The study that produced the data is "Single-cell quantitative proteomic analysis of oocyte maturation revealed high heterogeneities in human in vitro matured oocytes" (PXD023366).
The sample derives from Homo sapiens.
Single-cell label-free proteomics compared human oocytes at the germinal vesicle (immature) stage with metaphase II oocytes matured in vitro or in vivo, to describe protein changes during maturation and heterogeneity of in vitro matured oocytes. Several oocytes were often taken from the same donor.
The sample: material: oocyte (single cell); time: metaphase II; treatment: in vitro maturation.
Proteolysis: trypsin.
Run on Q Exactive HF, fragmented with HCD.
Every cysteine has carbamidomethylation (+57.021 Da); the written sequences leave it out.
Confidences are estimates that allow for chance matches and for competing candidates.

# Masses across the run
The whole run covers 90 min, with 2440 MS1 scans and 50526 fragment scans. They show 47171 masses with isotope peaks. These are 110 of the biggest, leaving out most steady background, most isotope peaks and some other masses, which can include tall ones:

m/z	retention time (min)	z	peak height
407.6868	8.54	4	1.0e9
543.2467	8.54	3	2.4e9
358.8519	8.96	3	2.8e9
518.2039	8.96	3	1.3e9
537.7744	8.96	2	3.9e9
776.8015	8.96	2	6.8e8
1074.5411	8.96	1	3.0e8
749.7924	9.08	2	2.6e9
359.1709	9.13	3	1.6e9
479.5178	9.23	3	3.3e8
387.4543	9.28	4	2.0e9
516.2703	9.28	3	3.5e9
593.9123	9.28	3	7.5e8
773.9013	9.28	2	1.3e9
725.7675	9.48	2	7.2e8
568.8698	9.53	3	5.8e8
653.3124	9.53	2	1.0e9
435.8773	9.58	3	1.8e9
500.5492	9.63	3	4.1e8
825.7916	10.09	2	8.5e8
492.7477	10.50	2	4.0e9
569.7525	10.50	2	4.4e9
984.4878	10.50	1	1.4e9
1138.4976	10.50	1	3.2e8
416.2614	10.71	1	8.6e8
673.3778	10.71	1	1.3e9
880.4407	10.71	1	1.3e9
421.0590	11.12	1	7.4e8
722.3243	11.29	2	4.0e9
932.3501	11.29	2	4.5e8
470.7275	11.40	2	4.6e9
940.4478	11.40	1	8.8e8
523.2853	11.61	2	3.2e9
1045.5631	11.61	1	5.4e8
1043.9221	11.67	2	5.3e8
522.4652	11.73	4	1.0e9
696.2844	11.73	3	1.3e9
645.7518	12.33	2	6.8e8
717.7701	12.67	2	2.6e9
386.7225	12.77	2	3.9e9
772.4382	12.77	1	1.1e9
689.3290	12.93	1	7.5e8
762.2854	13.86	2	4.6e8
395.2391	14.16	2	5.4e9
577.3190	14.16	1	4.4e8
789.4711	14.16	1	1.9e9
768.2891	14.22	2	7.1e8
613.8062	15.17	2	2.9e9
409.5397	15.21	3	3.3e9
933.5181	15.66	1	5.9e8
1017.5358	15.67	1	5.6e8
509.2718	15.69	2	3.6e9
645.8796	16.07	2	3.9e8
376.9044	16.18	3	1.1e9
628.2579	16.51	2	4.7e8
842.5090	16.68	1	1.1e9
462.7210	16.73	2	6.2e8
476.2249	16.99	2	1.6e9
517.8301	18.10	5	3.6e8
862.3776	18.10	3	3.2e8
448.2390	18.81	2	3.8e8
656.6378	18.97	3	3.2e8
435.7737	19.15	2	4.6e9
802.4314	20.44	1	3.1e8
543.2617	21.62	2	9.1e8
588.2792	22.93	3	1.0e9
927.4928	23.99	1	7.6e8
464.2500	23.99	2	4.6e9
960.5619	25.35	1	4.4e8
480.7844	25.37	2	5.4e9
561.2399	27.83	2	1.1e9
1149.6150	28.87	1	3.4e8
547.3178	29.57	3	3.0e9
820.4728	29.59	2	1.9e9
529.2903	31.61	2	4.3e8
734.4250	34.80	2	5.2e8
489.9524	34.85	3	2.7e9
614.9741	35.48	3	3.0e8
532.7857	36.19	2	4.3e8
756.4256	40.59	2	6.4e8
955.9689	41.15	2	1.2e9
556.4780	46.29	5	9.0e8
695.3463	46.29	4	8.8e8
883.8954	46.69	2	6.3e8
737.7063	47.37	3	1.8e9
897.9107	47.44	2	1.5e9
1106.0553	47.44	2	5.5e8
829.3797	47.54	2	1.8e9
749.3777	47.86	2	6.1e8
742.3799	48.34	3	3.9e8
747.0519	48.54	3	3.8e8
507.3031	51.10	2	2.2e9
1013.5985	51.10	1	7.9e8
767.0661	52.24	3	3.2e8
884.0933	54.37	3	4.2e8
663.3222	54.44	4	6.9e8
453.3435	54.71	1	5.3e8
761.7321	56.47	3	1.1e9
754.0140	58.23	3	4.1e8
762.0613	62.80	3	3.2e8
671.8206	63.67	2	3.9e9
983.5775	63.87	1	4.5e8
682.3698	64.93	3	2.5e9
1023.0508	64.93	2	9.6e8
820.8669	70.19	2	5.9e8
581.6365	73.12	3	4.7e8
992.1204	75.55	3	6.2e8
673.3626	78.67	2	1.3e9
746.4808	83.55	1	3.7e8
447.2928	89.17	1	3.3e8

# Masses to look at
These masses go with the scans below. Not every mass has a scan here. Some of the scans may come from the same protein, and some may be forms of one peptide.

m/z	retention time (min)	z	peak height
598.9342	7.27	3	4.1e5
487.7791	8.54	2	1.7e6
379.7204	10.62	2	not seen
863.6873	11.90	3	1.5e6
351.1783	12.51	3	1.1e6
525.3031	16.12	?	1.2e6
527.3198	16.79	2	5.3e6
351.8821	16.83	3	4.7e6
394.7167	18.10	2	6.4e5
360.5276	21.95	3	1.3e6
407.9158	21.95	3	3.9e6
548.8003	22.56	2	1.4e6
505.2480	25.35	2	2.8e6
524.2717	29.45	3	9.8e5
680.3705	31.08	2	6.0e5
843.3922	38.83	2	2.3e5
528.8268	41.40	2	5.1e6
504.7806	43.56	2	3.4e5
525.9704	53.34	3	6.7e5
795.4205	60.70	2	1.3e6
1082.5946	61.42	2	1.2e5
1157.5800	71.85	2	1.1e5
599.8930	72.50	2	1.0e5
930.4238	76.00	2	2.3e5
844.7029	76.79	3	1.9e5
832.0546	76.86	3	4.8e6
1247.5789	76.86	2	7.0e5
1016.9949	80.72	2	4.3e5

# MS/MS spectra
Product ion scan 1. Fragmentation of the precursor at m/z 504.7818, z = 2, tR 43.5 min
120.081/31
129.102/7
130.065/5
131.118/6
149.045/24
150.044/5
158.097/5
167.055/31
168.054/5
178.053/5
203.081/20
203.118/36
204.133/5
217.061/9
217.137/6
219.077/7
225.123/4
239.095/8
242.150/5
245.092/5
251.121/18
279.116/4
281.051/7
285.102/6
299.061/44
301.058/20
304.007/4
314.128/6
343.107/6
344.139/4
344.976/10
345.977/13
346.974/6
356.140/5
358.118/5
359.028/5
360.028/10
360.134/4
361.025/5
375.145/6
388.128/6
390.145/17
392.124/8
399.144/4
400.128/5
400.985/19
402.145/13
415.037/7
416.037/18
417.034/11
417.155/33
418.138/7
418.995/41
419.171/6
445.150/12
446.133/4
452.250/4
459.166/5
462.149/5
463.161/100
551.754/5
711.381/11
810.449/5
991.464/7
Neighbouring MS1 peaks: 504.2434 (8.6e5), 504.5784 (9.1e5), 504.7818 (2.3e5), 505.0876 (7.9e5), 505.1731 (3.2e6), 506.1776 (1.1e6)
Assignment: TPVFIFER
Est. probability: 40%
Protein: E3 ubiquitin-protein ligase UBR4 (UBR4, Q5T4S7), if the peptide is right
Fragment assignments:
120.081,Imm-F
711.381,y5
810.449,y6

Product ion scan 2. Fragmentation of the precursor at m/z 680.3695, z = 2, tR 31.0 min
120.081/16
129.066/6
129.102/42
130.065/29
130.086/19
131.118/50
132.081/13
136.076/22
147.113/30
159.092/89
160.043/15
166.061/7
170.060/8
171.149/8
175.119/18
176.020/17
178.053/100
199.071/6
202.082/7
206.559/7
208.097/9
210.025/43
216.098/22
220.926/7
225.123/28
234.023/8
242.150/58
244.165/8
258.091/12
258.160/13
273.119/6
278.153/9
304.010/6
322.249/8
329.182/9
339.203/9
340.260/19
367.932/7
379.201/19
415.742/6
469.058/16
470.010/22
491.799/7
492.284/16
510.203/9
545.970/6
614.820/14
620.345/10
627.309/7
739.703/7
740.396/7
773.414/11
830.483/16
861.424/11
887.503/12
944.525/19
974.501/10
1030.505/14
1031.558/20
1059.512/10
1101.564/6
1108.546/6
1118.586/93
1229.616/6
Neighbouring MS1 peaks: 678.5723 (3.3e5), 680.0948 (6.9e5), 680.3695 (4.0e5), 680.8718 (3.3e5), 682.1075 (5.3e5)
Assignment: IQSSGGPLQITMK
Est. probability: 99%
Protein: Phosphopantothenate--cysteine ligase (PPCS, Q9HAB8)
Fragment assignments:
129.102,y1-H2O
130.086,y1-NH3
147.113,y1
202.082,int(SGG)
225.123,b2-NH3
242.150,b2
278.153,y2
329.182,b3
339.203,int(PLQ)
379.201,y3
415.742,y7 2+
492.284,y4
614.820,y12-H2O 2+
620.345,y5
627.309,b7
740.396,b8
830.483,y7
887.503,y8
944.525,y9
1031.558,y10
1101.564,y11-NH3
1118.586,y11
1229.616,y12-NH3

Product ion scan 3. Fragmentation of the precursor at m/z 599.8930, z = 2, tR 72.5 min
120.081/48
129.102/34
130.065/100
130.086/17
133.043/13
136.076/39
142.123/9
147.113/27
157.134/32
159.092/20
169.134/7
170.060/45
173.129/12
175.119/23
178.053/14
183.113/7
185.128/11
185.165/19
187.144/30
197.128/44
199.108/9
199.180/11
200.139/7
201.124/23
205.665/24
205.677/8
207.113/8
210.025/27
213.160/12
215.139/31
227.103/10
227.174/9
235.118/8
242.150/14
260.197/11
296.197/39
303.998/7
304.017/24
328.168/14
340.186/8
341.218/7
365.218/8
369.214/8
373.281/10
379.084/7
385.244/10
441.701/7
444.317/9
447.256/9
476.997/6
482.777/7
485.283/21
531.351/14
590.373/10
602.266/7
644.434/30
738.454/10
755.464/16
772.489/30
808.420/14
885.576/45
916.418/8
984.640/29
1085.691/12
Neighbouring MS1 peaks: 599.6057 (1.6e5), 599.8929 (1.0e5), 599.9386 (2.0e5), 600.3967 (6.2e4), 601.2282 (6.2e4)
Assignment: ITVLQLSALLK
Est. probability: 99%
Protein: E3 ubiquitin-protein ligase UBR4 (UBR4, Q5T4S7)
Fragment assignments:
129.102,y1-H2O
130.086,y1-NH3
147.113,y1
187.144,a2
197.128,b2-H2O
215.139,b2
260.197,y2
296.197,b3-H2O
341.218,int(VLQ)
373.281,y3
385.244,int(LSAL)
444.317,y4
531.351,y5
644.434,y6
755.464,b7
772.489,y7
885.576,y8
984.640,y9
1085.691,y10

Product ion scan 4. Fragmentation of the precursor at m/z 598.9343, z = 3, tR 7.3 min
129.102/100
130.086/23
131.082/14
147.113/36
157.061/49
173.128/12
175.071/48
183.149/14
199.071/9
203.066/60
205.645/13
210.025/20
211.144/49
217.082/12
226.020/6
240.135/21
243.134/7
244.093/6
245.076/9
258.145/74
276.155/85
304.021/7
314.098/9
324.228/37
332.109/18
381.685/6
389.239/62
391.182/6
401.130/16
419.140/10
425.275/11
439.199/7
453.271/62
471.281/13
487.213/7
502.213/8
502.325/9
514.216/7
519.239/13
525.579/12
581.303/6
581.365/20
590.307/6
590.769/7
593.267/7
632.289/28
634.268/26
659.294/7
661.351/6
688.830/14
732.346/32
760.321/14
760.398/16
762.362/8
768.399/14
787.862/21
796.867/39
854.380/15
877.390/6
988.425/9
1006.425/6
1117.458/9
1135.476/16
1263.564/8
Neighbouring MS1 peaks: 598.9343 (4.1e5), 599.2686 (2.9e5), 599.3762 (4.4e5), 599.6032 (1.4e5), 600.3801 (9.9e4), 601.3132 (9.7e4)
Assignment: SDESIKEEDKDQDEK
Est. probability: 99%
Protein: DNA (cytosine-5)-methyltransferase 1 (DNMT1, P26358)
Fragment assignments:
129.102,y1-H2O
130.086,y1-NH3
147.113,y1
175.071,a2
199.071,int(ES-H2O)
203.066,b2
217.082,int(ES)
244.093,int(DQ)
245.076,int(DE)
258.145,y2-H2O
276.155,y2
314.098,b3-H2O
332.109,b3
381.685,y6 2+
391.182,y3
401.130,b4-H2O
419.140,b4
439.199,y7 2+
487.213,int(DKDQ)
502.213,y4-NH3
514.216,b5-H2O
519.239,y4
632.289,y10 2+
634.268,y5
688.830,y11 2+
732.346,y12 2+
760.321,b13 2+
762.362,y6
787.862,y13-H2O 2+
796.867,y13 2+
854.380,y14 2+
877.390,y7
988.425,y8-H2O
1006.425,y8
1117.458,y9-H2O
1135.476,y9
1263.564,y10

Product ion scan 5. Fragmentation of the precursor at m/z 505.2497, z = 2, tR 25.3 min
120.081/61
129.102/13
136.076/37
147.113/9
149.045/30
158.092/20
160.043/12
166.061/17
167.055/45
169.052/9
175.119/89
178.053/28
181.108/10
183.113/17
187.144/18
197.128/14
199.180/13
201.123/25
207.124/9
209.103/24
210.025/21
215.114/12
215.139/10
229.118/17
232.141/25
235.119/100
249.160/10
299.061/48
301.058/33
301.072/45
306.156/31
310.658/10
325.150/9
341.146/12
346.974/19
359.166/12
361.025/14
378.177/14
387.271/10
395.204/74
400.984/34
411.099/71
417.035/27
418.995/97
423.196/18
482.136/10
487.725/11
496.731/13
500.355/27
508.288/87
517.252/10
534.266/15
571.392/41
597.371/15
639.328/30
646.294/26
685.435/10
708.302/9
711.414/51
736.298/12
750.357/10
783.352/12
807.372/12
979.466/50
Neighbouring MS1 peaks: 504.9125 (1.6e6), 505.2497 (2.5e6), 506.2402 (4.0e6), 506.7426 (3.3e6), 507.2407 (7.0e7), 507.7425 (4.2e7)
Assignment: DIDILIVR plus an iron(III) ion in place of three protons (+52.911 Da), site not determined
Est. probability: 40%
Protein: Isocitrate dehydrogenase [NAD] subunit gamma, mitochondrial (IDH3G, P51553), if the peptide is right
Fragment assignments:
158.092,y1-NH3
175.119,y1
201.123,a2
229.118,b2
387.271,y3
496.731,precursor-NH3 2+
500.355,y4

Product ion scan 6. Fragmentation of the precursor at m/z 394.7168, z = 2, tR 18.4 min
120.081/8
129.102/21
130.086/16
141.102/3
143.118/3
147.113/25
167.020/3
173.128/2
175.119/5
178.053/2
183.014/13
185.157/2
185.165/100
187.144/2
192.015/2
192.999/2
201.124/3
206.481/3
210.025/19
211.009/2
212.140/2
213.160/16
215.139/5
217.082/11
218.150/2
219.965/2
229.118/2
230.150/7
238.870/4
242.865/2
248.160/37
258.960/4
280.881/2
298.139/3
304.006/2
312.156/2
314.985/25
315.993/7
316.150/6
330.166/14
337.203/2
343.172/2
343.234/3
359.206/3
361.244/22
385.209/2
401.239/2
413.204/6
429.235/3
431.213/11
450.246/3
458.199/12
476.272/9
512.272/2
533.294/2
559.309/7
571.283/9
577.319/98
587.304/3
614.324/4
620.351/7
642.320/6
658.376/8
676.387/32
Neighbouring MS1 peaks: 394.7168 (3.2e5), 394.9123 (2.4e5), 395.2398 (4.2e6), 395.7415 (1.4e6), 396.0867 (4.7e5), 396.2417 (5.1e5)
Assignment: KQNEAAK
Est. probability: 30%
Protein: Nucleolar and coiled-body phosphoprotein 1 (NOLC1, Q14978), if the peptide is right
Fragment assignments:
129.102,y1-H2O
130.086,y1-NH3
147.113,y1
201.124,y2-NH3
218.150,y2
571.283,b5
614.324,a6
642.320,b6

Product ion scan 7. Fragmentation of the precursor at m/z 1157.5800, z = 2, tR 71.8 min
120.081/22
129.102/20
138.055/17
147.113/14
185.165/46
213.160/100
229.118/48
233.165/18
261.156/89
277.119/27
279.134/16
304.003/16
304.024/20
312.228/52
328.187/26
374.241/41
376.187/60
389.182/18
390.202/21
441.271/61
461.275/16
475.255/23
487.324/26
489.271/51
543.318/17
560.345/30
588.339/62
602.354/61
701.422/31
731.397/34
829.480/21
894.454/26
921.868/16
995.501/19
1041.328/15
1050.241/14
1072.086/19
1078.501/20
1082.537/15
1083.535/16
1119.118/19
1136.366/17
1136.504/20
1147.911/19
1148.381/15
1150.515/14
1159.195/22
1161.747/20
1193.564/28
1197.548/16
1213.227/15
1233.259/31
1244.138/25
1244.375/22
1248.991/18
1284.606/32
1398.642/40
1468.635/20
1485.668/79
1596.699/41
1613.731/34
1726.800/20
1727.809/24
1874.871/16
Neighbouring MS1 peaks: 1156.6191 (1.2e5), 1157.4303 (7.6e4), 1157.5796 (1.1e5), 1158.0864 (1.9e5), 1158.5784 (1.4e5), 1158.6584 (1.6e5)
Assignment: IVVEFLQSNSDSTYEDLINK
Est. probability: 99%
Protein: DNA (cytosine-5)-methyltransferase 1 (DNMT1, P26358)
Fragment assignments:
120.081,Imm-F
129.102,y1-H2O
147.113,y1
185.165,a2
213.160,b2
229.118,int(VE)
261.156,y2
277.119,int(EF)
312.228,b3
328.187,int(VVE)
374.241,y3
376.187,int(VEF)
390.202,int(EFL)
441.271,b4
475.255,int(VVEF)
487.324,y4
489.271,int(VEFL)
560.345,a5
588.339,b5
602.354,y5
701.422,b6
731.397,y6
829.480,b7
894.454,y7
995.501,y8
1082.537,y9
1083.535,y9 iso1
1284.606,y11
1398.642,y12
1468.635,y13-NH3
1485.668,y13
1596.699,y14-NH3
1613.731,y14
1726.800,y15
1727.809,y15 iso1

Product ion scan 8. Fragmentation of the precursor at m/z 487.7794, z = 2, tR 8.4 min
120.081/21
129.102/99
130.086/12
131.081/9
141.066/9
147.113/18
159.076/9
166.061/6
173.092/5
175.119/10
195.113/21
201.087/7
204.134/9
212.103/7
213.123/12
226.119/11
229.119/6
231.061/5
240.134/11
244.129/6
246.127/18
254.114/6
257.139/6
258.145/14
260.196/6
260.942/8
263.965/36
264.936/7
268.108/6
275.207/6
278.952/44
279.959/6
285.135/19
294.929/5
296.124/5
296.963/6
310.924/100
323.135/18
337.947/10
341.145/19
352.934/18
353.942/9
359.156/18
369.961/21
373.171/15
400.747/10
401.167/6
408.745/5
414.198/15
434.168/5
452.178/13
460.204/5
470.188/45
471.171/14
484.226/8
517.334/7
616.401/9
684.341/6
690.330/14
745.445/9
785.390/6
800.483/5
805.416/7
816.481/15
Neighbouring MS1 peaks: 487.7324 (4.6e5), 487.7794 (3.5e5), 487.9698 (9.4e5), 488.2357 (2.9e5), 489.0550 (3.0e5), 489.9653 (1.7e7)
Assignment: GTAEVELKK
Est. probability: 99%
Protein: Pyruvate kinase PKM (PKM, P14618)
Fragment assignments:
129.102,y1-H2O
130.086,y1-NH3
131.081,a2
141.066,b2-H2O
147.113,y1
159.076,b2
212.103,b3-H2O
275.207,y2
341.145,b4-H2O
359.156,b4
408.745,y7 2+
517.334,y4
616.401,y5
745.445,y6
816.481,y7

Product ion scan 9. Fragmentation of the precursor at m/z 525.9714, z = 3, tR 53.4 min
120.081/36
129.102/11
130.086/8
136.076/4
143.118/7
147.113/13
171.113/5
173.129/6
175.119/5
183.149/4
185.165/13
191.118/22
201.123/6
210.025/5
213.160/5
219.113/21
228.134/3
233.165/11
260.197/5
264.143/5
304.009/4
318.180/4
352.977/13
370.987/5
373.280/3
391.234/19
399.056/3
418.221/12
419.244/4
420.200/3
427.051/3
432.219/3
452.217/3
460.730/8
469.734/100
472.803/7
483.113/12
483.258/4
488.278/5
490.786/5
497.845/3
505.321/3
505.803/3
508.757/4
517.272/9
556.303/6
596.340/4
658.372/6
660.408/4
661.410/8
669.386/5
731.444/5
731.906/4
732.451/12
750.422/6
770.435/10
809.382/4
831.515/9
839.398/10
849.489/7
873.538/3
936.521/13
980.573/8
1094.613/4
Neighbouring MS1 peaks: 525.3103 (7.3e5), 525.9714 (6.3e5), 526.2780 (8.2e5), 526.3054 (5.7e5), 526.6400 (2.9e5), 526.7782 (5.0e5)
Assignment: LPTGINPLTLHIMR
Est. probability: 90%
Protein: WD repeat-containing protein 44 (WDR44, Q5JSH3)
Fragment assignments:
175.119,y1
183.149,a2
419.244,y3
488.278,y13 3+
490.786,y8 2+
556.303,y4
596.340,b6
669.386,y5
770.435,y6
980.573,y8
1094.613,y9

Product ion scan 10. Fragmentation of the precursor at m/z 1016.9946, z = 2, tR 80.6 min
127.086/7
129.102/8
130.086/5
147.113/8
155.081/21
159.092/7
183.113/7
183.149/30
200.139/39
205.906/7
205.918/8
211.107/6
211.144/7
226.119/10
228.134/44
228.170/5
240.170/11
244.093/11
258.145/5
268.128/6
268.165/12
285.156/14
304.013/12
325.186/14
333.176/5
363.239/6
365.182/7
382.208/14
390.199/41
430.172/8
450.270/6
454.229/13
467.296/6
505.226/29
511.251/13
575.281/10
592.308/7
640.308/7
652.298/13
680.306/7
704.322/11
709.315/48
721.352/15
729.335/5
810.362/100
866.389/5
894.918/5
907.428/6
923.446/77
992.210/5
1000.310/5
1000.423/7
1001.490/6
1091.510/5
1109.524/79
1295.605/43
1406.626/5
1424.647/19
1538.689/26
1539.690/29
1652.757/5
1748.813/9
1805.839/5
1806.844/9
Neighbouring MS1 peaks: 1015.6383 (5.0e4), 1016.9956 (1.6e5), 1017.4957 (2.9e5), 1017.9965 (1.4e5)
Assignment: NLGPINEWWITGFDGGEK
Est. probability: 99%
Protein: DNA (cytosine-5)-methyltransferase 1 (DNMT1, P26358)
Fragment assignments:
127.086,int(GP-CO)
129.102,y1-H2O
130.086,y1-NH3
147.113,y1
155.081,int(GP)
159.092,Imm-W
183.149,int(PI-CO)
200.139,a2
211.107,b2-NH3
211.144,int(PI)
228.134,b2
244.093,int(NE)
258.145,y2-H2O
268.128,b3-NH3
268.165,int(LGP)
285.156,b3
325.186,int(PIN)
333.176,y3
365.182,b4-NH3
382.208,b4
390.199,y4
430.172,int(NEW)
454.229,int(PINE)
505.226,y5
592.308,b6-NH3
640.308,int(PINEW)
652.298,y6
709.315,y7
721.352,b7-NH3
810.362,y8
894.918,y16-NH3 2+
907.428,b8-NH3
923.446,y9
1091.510,y10-H2O
1109.524,y10
1295.605,y11
1406.626,y12-H2O
1424.647,y12
1538.689,y13
1539.690,y13 iso1
1748.813,y15
1805.839,y16
1806.844,y16 iso1

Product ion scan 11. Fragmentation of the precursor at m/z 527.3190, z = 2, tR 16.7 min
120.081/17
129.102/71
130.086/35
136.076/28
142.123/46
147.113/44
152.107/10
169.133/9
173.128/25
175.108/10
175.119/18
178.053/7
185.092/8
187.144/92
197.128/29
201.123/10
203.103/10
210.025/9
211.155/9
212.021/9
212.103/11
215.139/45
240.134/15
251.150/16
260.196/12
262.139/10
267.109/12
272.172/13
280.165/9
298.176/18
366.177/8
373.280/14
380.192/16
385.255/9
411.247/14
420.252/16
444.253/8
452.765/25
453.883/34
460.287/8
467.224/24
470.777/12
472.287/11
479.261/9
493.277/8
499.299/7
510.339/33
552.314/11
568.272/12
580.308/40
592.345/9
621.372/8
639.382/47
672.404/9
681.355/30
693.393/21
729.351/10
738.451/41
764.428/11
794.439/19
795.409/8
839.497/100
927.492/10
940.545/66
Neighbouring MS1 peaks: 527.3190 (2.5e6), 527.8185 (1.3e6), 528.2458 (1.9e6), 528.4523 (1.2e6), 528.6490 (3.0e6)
Assignment: ITTVEHLLK
Est. probability: 99%
Protein: Growth/differentiation factor 9 (GDF9, O60383)
Fragment assignments:
129.102,y1-H2O
130.086,y1-NH3
147.113,y1
173.128,int(TV-CO)
175.108,int(TT-CO)
185.092,int(TT-H2O)
187.144,a2
197.128,b2-H2O
201.123,int(TV)
203.103,int(TT)
215.139,b2
251.150,int(HL)
260.196,y2
267.109,int(EH)
298.176,b3-H2O
366.177,int(VEH)
373.280,y3
380.192,int(EHL)
411.247,y7-H2O 2+
420.252,y7 2+
467.224,int(TVEH)
470.777,y8 2+
479.261,int(VEHL)
493.277,int(EHLL)
510.339,y4
621.372,y5-H2O
639.382,y5
681.355,b6
738.451,y6
794.439,b7
839.497,y7
940.545,y8

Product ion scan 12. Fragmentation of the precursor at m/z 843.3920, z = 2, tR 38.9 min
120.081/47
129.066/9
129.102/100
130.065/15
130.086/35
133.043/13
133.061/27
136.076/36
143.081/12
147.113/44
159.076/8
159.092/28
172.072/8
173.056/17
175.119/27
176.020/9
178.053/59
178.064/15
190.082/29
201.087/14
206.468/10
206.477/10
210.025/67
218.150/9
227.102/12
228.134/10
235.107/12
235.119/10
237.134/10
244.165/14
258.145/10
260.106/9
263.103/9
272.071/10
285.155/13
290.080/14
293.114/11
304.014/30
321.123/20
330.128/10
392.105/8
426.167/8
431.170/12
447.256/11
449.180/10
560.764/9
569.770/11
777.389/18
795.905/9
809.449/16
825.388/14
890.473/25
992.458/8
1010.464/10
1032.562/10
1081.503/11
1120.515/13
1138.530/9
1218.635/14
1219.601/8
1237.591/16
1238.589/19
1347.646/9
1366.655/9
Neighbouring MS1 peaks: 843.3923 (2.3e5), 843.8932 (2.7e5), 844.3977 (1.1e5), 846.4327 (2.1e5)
Assignment: ECISVHVGQAGVQMGN
Est. probability: 99%
Protein: Tubulin alpha-4A chain (TUBA4A, P68366)
Fragment assignments:
133.043,Imm-C(cam)
133.061,y1
172.072,y2-H2O
173.056,y2-NH3
190.082,y2
228.134,int(AGV)
272.071,b2-H2O
285.155,int(VGQ)
290.080,b2
321.123,y3
431.170,y4-H2O
449.180,y4
560.764,b11-H2O 2+
569.770,b11 2+
825.388,b7
992.458,b9-H2O
1010.464,b9
1081.503,b10
1120.515,b11-H2O
1138.530,b11
1219.601,b12-H2O
1237.591,b12
1238.589,b12 iso1
1347.646,b13-H2O

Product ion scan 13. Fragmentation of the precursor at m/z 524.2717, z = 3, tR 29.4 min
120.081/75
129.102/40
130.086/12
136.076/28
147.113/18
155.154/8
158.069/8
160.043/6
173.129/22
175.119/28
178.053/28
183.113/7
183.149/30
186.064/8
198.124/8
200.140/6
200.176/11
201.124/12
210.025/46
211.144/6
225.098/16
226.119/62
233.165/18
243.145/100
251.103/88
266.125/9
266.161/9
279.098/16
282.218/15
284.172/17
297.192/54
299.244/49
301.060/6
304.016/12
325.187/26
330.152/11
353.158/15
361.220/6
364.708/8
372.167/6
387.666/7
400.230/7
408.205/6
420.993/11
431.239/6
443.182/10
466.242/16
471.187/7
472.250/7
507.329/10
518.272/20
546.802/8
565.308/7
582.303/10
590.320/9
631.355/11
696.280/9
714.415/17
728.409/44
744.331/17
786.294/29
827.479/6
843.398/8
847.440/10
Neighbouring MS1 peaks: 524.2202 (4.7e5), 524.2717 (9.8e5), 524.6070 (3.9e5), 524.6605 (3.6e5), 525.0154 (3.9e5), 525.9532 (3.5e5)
Assignment: DYLSHQVPISFHK
Est. probability: 99%
Protein: Beta-1,3-glucosyltransferase (B3GLCT, Q6Y288)
Fragment assignments:
120.081,Imm-F
129.102,y1-H2O
130.086,y1-NH3
136.076,Imm-Y
147.113,y1
251.103,a2
266.161,y2-H2O
279.098,b2
284.172,y2
325.187,int(QVP)
353.158,int(SHQ)
364.708,y6 2+
372.167,int(SFH)
431.239,y3
466.242,int(LSHQ)
518.272,y4
546.802,y9 2+
582.303,int(PISFH)
590.320,y10 2+
631.355,y5
728.409,y6
744.331,b6
827.479,y7
843.398,b7

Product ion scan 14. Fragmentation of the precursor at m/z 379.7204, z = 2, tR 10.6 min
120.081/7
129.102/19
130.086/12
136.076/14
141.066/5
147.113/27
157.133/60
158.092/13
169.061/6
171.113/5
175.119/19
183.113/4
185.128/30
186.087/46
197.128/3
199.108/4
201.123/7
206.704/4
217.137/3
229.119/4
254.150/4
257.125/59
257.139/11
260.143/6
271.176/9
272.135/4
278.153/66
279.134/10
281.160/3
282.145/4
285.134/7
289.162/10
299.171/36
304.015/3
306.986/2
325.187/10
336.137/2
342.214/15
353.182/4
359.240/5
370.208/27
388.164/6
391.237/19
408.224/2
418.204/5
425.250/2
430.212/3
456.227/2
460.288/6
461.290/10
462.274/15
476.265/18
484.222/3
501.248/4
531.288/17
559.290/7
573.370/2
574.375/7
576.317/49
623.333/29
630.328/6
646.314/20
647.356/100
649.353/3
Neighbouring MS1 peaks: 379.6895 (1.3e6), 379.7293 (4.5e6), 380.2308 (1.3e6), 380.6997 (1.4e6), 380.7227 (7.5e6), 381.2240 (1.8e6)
Assignment: KAAHGFK
Est. probability: 45%
Also possible: AVQAVNR at M+1 (confidence 20%)
Another sequence also explains some of the peaks.
Protein: WD repeat-containing protein 44 (WDR44, Q5JSH3), if the peptide is right
Fragment assignments (best match):
120.081,Imm-F
129.102,y1-H2O
130.086,y1-NH3
147.113,y1
183.113,b2-NH3
254.150,b3-NH3
271.176,b3
559.290,y5
630.328,y6

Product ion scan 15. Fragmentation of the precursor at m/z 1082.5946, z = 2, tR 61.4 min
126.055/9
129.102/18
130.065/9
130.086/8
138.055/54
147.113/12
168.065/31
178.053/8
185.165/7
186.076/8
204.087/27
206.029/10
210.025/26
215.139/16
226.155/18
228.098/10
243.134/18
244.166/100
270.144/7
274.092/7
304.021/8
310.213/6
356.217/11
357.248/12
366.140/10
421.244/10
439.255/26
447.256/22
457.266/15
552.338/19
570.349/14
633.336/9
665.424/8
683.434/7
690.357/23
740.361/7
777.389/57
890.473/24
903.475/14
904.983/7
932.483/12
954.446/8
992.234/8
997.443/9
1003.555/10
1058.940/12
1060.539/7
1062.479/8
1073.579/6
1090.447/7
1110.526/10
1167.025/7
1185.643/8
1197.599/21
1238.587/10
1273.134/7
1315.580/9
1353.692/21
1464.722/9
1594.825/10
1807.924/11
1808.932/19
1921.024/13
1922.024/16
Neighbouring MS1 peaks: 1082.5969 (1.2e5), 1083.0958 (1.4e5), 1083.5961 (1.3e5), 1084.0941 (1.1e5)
Assignment: EILTLLQGVHQGAGFQDIPK
Est. probability: 99%
Protein: Translin (TSN, Q15631)
Fragment assignments:
129.102,y1-H2O
130.086,y1-NH3
147.113,y1
215.139,a2
226.155,y2-H2O
243.134,b2
244.166,y2
356.217,b3
357.248,y3
439.255,b4-H2O
457.266,b4
552.338,b5-H2O
570.349,b5
665.424,b6-H2O
683.434,b6
904.983,y17 2+
932.483,y9
1060.539,y10
1073.579,precursor-H2O 2+
1197.599,y11
1353.692,y13
1464.722,y14-NH3
1594.825,y15
1807.924,b17
1808.932,b17 iso1
1921.024,b18
1922.024,b18 iso1

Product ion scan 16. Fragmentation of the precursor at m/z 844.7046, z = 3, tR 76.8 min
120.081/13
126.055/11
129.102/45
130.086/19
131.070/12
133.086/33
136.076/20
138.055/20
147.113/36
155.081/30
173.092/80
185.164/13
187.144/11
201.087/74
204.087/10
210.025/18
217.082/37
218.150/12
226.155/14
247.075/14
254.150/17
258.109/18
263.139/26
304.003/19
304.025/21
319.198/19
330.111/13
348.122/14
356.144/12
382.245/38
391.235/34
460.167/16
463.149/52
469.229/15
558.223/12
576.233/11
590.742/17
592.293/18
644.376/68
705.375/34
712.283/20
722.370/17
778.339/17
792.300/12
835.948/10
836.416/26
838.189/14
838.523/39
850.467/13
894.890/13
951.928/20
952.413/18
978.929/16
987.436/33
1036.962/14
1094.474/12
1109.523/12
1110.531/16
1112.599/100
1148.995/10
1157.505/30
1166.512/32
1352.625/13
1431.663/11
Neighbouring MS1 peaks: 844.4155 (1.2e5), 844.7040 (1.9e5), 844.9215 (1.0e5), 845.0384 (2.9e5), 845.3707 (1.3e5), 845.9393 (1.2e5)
Assignment: AEGSDVANAVLDGADCIMLSGETAK + a calcium ion in place of two protons (+37.947 Da) (site open)
Est. probability: 90%
Protein: Pyruvate kinase PKM (PKM, P14618)
Fragment assignments:
129.102,y1-H2O
130.086,y1-NH3
147.113,y1
173.092,a2
201.087,b2
218.150,y2
258.109,b3
319.198,y3
460.167,b5
592.293,y6
705.375,y7
836.416,y8
894.890,y17 2+
951.928,y18 2+
978.929,y19-NH3 2+
987.436,y19 2+
1036.962,y20 2+
1094.474,y21 2+
1109.523,y10
1110.531,y10 iso1
1157.505,y23-H2O 2+
1166.512,y23 2+
1352.625,y13

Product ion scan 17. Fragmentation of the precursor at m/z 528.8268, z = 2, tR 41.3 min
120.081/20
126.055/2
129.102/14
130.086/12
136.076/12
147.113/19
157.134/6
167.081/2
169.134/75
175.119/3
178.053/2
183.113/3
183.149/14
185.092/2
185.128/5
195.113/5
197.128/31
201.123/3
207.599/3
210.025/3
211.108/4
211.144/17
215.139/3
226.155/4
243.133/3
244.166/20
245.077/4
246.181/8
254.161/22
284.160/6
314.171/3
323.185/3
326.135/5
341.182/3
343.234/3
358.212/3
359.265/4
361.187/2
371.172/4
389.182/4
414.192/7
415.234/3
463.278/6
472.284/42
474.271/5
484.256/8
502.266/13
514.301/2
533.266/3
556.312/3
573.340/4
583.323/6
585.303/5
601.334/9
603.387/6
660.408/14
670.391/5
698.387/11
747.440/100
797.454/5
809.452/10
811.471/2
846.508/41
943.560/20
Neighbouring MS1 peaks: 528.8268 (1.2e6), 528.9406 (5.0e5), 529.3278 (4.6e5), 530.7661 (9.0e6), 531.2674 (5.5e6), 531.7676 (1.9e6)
Assignment: IPVSGPFLVK
Est. probability: 99%
Protein: Insulin-like growth factor 2 mRNA-binding protein 3 (IGF2BP3, O00425)
Fragment assignments:
120.081,Imm-F
129.102,y1-H2O
130.086,y1-NH3
147.113,y1
169.134,int(PV-CO)
183.149,a2
197.128,int(PV)
211.144,b2
246.181,y2
284.160,int(PVS)
341.182,int(PVSG)
358.212,int(PFL)
359.265,y3
389.182,int(SGPF)
415.234,int(GPFL)
463.278,y9-H2O 2+
472.284,y9 2+
585.303,int(PVSGPF)
603.387,y5
660.408,y6
670.391,a7
698.387,b7
747.440,y7
811.471,b8
846.508,y8
943.560,y9

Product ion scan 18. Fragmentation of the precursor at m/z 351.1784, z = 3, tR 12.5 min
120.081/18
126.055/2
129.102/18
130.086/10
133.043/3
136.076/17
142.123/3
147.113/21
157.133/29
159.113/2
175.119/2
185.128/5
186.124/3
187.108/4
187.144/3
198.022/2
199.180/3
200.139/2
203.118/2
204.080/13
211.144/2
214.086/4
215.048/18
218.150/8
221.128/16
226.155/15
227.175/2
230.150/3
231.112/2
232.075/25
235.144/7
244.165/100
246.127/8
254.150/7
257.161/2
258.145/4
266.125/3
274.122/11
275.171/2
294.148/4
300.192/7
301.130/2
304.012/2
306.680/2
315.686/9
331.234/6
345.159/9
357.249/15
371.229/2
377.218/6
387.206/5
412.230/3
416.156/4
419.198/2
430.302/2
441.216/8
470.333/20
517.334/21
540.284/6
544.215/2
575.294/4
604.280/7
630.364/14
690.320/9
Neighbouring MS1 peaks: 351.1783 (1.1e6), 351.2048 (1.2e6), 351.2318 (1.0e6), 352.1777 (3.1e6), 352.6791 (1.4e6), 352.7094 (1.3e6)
Assignment: LTFDYHQK
Est. probability: 99%
Protein: NudC domain-containing protein 3 (NUDCD3, Q8IVD9)
Fragment assignments:
120.081,Imm-F
129.102,y1-H2O
130.086,y1-NH3
136.076,Imm-Y
147.113,y1
187.144,a2
257.161,y2-H2O
258.145,y2-NH3
275.171,y2
412.230,y3
419.198,y6 2+
575.294,y4
690.320,y5

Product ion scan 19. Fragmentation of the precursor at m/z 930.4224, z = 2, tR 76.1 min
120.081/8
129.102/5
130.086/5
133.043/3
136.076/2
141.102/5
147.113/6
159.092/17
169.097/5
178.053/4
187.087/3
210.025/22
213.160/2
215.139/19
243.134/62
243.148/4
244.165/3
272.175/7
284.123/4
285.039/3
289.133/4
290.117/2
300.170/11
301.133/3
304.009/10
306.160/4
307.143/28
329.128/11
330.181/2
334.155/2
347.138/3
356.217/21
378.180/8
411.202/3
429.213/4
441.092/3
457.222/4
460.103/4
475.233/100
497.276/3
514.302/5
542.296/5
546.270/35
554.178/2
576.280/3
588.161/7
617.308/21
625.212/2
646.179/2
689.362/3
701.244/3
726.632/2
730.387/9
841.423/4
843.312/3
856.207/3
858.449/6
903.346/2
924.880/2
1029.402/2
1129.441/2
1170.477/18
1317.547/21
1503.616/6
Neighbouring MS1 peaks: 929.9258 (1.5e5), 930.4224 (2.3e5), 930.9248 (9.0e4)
Assignment: unassigned

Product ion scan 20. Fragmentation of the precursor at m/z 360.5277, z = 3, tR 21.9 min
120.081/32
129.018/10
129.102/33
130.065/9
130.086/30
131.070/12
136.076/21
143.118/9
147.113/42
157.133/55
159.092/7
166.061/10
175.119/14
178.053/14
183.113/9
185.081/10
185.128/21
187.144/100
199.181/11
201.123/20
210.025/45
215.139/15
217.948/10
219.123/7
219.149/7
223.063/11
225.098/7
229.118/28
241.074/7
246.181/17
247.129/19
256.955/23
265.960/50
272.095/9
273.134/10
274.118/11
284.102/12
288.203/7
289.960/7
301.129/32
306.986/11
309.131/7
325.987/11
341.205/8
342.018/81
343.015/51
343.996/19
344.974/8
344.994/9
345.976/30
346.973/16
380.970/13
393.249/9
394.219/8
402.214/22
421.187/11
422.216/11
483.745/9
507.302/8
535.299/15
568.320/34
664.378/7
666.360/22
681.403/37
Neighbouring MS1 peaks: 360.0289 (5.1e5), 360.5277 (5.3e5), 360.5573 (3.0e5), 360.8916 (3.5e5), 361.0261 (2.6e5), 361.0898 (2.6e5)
Assignment: LYHSWFVK
Est. probability: 99%
Protein: Transmembrane protein 245 (TMEM245, Q9H330)
Fragment assignments:
120.081,Imm-F
129.102,y1-H2O
130.086,y1-NH3
136.076,Imm-Y
147.113,y1
159.092,Imm-W
246.181,y2
393.249,y3
402.214,y6 2+
483.745,y7 2+
666.360,y5

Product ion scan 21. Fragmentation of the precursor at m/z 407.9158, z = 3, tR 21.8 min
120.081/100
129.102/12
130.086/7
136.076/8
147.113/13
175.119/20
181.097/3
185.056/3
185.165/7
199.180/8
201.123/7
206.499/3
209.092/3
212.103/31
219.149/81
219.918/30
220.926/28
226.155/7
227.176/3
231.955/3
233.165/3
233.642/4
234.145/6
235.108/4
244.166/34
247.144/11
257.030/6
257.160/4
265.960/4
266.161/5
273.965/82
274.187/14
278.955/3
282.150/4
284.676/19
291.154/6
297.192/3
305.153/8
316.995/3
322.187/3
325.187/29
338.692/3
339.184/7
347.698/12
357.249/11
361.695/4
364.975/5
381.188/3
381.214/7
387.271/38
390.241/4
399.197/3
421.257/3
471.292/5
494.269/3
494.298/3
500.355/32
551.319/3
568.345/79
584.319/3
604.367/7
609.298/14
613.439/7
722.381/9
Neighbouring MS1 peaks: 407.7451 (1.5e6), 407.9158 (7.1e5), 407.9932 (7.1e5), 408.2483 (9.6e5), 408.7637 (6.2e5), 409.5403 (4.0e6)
Assignment: HKDIDILIVR
Est. probability: 99%
Protein: Isocitrate dehydrogenase [NAD] subunit gamma, mitochondrial (IDH3G, P51553)
Fragment assignments:
175.119,y1
257.160,y2-NH3
266.161,b2
274.187,y2
305.153,b5 2+
361.695,b6 2+
381.188,b3
387.271,y3
494.269,b4
500.355,y4
609.298,b5
613.439,y5
722.381,b6

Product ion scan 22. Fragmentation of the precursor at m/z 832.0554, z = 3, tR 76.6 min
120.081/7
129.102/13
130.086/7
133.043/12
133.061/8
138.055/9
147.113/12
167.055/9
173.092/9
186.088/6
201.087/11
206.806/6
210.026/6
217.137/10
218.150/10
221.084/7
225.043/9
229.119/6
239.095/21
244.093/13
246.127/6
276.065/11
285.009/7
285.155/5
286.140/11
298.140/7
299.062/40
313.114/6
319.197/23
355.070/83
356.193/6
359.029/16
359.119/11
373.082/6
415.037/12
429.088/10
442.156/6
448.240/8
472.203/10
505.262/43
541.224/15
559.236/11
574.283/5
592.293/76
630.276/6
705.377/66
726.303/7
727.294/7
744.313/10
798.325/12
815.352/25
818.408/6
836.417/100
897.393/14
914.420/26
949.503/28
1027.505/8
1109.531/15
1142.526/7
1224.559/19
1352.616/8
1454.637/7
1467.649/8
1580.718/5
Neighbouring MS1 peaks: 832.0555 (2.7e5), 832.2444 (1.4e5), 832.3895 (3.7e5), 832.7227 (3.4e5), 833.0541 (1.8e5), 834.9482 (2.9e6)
Relative to scan 16, this peptide measures about 37.95 Da lighter. The peaks in common include that scan's y1, y2, y3, y6, y7, y8, y10 and y13.
Assignment: AEGSDVANAVLDGADCIMLSGETAK
Est. probability: 99%
Protein: Pyruvate kinase PKM (PKM, P14618)
Fragment assignments:
129.102,y1-H2O
130.086,y1-NH3
133.043,Imm-C(cam)
147.113,y1
173.092,a2
186.088,int(AN)
201.087,b2
218.150,y2
229.119,int(LD)
244.093,int(DGA)
276.065,int(DC)
285.155,int(VAN)
286.140,int(DVA)
319.197,y3
356.193,int(VANA)
359.119,int(DGAD)
442.156,b5-H2O
448.240,y4
505.262,y5
541.224,b6-H2O
559.236,b6
574.283,y6-H2O
592.293,y6
630.276,b7
705.377,y7
726.303,b8-H2O
727.294,b8-NH3
744.313,b8
798.325,b9-NH3
815.352,b9
818.408,y8-H2O
836.417,y8
897.393,b10-NH3
914.420,b10
949.503,y9
1027.505,b11
1109.531,y10
1142.526,b12
1224.559,y11
1352.616,y13
1467.649,y14
1580.718,y15

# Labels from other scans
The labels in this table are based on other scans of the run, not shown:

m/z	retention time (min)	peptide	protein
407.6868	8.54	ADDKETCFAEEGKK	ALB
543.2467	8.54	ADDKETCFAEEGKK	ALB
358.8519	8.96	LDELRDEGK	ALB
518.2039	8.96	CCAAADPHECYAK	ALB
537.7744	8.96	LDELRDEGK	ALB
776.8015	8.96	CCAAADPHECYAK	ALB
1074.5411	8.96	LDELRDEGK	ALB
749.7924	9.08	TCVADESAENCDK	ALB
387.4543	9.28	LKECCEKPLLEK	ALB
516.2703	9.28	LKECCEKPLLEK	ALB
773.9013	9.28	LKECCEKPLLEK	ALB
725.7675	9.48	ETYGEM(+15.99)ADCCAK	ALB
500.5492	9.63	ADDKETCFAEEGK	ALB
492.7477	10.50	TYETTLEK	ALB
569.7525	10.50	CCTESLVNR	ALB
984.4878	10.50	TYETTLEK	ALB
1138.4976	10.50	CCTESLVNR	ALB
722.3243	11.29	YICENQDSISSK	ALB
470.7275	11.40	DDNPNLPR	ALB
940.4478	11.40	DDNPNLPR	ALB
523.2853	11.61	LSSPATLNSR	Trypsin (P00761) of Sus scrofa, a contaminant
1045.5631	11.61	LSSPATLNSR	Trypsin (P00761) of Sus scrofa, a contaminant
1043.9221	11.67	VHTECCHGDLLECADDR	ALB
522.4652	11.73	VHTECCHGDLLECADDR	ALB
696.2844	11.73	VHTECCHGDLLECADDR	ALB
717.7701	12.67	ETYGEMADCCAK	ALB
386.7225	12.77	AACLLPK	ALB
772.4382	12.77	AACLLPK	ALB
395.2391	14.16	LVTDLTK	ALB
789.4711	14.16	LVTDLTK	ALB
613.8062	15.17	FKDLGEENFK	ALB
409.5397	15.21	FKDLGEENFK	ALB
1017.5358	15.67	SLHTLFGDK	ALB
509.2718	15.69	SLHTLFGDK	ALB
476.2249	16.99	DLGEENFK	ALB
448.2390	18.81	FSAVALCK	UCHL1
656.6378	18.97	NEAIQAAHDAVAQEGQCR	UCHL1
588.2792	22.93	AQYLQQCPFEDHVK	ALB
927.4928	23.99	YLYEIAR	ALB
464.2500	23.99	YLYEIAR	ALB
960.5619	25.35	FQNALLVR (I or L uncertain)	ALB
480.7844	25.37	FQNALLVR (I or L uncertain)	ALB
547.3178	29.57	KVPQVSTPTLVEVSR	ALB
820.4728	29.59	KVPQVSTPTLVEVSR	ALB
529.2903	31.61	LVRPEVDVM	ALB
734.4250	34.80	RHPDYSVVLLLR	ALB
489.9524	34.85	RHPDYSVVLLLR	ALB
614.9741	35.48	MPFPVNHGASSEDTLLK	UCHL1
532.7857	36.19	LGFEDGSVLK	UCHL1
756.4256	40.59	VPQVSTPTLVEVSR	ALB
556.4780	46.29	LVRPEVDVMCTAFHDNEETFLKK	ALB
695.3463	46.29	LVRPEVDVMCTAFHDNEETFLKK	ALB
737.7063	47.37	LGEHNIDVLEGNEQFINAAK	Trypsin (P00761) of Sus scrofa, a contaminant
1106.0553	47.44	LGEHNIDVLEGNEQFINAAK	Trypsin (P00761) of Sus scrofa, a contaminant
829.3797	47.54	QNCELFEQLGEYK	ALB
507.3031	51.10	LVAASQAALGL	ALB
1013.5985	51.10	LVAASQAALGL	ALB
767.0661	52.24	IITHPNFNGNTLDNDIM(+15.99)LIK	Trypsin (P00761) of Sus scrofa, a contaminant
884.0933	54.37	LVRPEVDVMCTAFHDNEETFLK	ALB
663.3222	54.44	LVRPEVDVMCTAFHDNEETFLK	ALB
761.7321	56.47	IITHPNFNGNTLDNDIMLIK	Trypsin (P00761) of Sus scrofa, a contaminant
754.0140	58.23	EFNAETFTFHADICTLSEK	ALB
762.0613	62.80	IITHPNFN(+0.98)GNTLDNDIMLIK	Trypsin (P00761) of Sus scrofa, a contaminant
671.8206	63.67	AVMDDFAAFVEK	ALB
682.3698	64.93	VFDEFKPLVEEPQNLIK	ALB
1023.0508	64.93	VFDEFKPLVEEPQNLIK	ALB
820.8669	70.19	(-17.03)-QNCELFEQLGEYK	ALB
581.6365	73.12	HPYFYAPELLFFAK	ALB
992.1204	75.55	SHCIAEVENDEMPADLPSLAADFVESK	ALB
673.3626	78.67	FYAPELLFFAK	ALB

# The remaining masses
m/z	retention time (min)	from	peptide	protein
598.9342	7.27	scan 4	SDESIKEEDKDQDEK	DNMT1
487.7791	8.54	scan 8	GTAEVELKK	PKM
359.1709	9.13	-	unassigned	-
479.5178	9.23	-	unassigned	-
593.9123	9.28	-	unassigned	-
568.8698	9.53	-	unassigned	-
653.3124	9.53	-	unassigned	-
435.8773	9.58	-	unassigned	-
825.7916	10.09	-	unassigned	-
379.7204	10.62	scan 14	KAAHGFK (only a guess)	WDR44, if the peptide is right
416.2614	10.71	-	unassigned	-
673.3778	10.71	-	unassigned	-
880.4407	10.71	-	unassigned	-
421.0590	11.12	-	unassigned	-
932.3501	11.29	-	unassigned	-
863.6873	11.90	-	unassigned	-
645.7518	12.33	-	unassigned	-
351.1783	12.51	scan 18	LTFDYHQK	NUDCD3
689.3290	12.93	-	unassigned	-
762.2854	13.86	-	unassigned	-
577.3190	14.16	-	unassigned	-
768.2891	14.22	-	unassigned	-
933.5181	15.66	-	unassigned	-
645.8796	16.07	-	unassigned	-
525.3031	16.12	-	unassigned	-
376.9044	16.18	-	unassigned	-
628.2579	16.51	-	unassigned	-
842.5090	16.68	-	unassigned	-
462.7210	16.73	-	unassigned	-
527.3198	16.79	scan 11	ITTVEHLLK	GDF9
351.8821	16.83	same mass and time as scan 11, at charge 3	ITTVEHLLK	GDF9
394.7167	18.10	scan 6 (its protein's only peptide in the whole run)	KQNEAAK (only a guess)	NOLC1, if the peptide is right (rests on one peptide)
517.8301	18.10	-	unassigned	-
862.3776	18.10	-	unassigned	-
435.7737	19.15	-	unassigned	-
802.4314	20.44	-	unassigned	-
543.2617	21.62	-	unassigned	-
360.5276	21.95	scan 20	LYHSWFVK	TMEM245
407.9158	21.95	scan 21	HKDIDILIVR	IDH3G
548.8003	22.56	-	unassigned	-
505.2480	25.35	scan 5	DIDILIVR plus an iron(III) ion in place of three protons (+52.911 Da), site not determined (only a guess)	IDH3G, if the peptide is right
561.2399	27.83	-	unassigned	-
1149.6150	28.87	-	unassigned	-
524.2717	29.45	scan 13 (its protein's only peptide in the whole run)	DYLSHQVPISFHK	B3GLCT (rests on one peptide)
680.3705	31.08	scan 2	IQSSGGPLQITMK	PPCS
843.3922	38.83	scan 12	ECISVHVGQAGVQMGN	TUBA4A
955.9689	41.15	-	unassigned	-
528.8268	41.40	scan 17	IPVSGPFLVK	IGF2BP3
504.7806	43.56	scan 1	TPVFIFER (only a guess)	UBR4, if the peptide is right
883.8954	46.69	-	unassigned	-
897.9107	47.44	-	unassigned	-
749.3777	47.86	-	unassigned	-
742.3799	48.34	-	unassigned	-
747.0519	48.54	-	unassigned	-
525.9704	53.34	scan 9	LPTGINPLTLHIMR	WDR44
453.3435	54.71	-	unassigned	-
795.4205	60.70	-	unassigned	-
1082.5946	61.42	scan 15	EILTLLQGVHQGAGFQDIPK	TSN
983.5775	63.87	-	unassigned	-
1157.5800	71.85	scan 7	IVVEFLQSNSDSTYEDLINK	DNMT1
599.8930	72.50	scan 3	ITVLQLSALLK	UBR4
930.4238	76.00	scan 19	unassigned	-
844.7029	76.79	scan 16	AEGSDVANAVLDGADCIMLSGETAK, carrying a calcium ion in place of two protons (+37.947 Da) at an undetermined site	PKM
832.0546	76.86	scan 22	AEGSDVANAVLDGADCIMLSGETAK	PKM
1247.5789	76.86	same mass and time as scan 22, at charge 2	AEGSDVANAVLDGADCIMLSGETAK	PKM
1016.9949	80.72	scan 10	NLGPINEWWITGFDGGEK	DNMT1
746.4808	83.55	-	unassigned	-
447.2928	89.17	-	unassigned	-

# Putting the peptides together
- Scans 4, 7 and 10: 3 peptides of DNA (cytosine-5)-methyltransferase 1 (DNMT1, P26358). These scans cover residues 189-203, 457-474 and 511-530 of its 1616 residues.
- Scans 8, 16 and 22: 2 peptides of Pyruvate kinase PKM (PKM, P14618). These scans cover residues 128-136 and 343-367 of its 531 residues.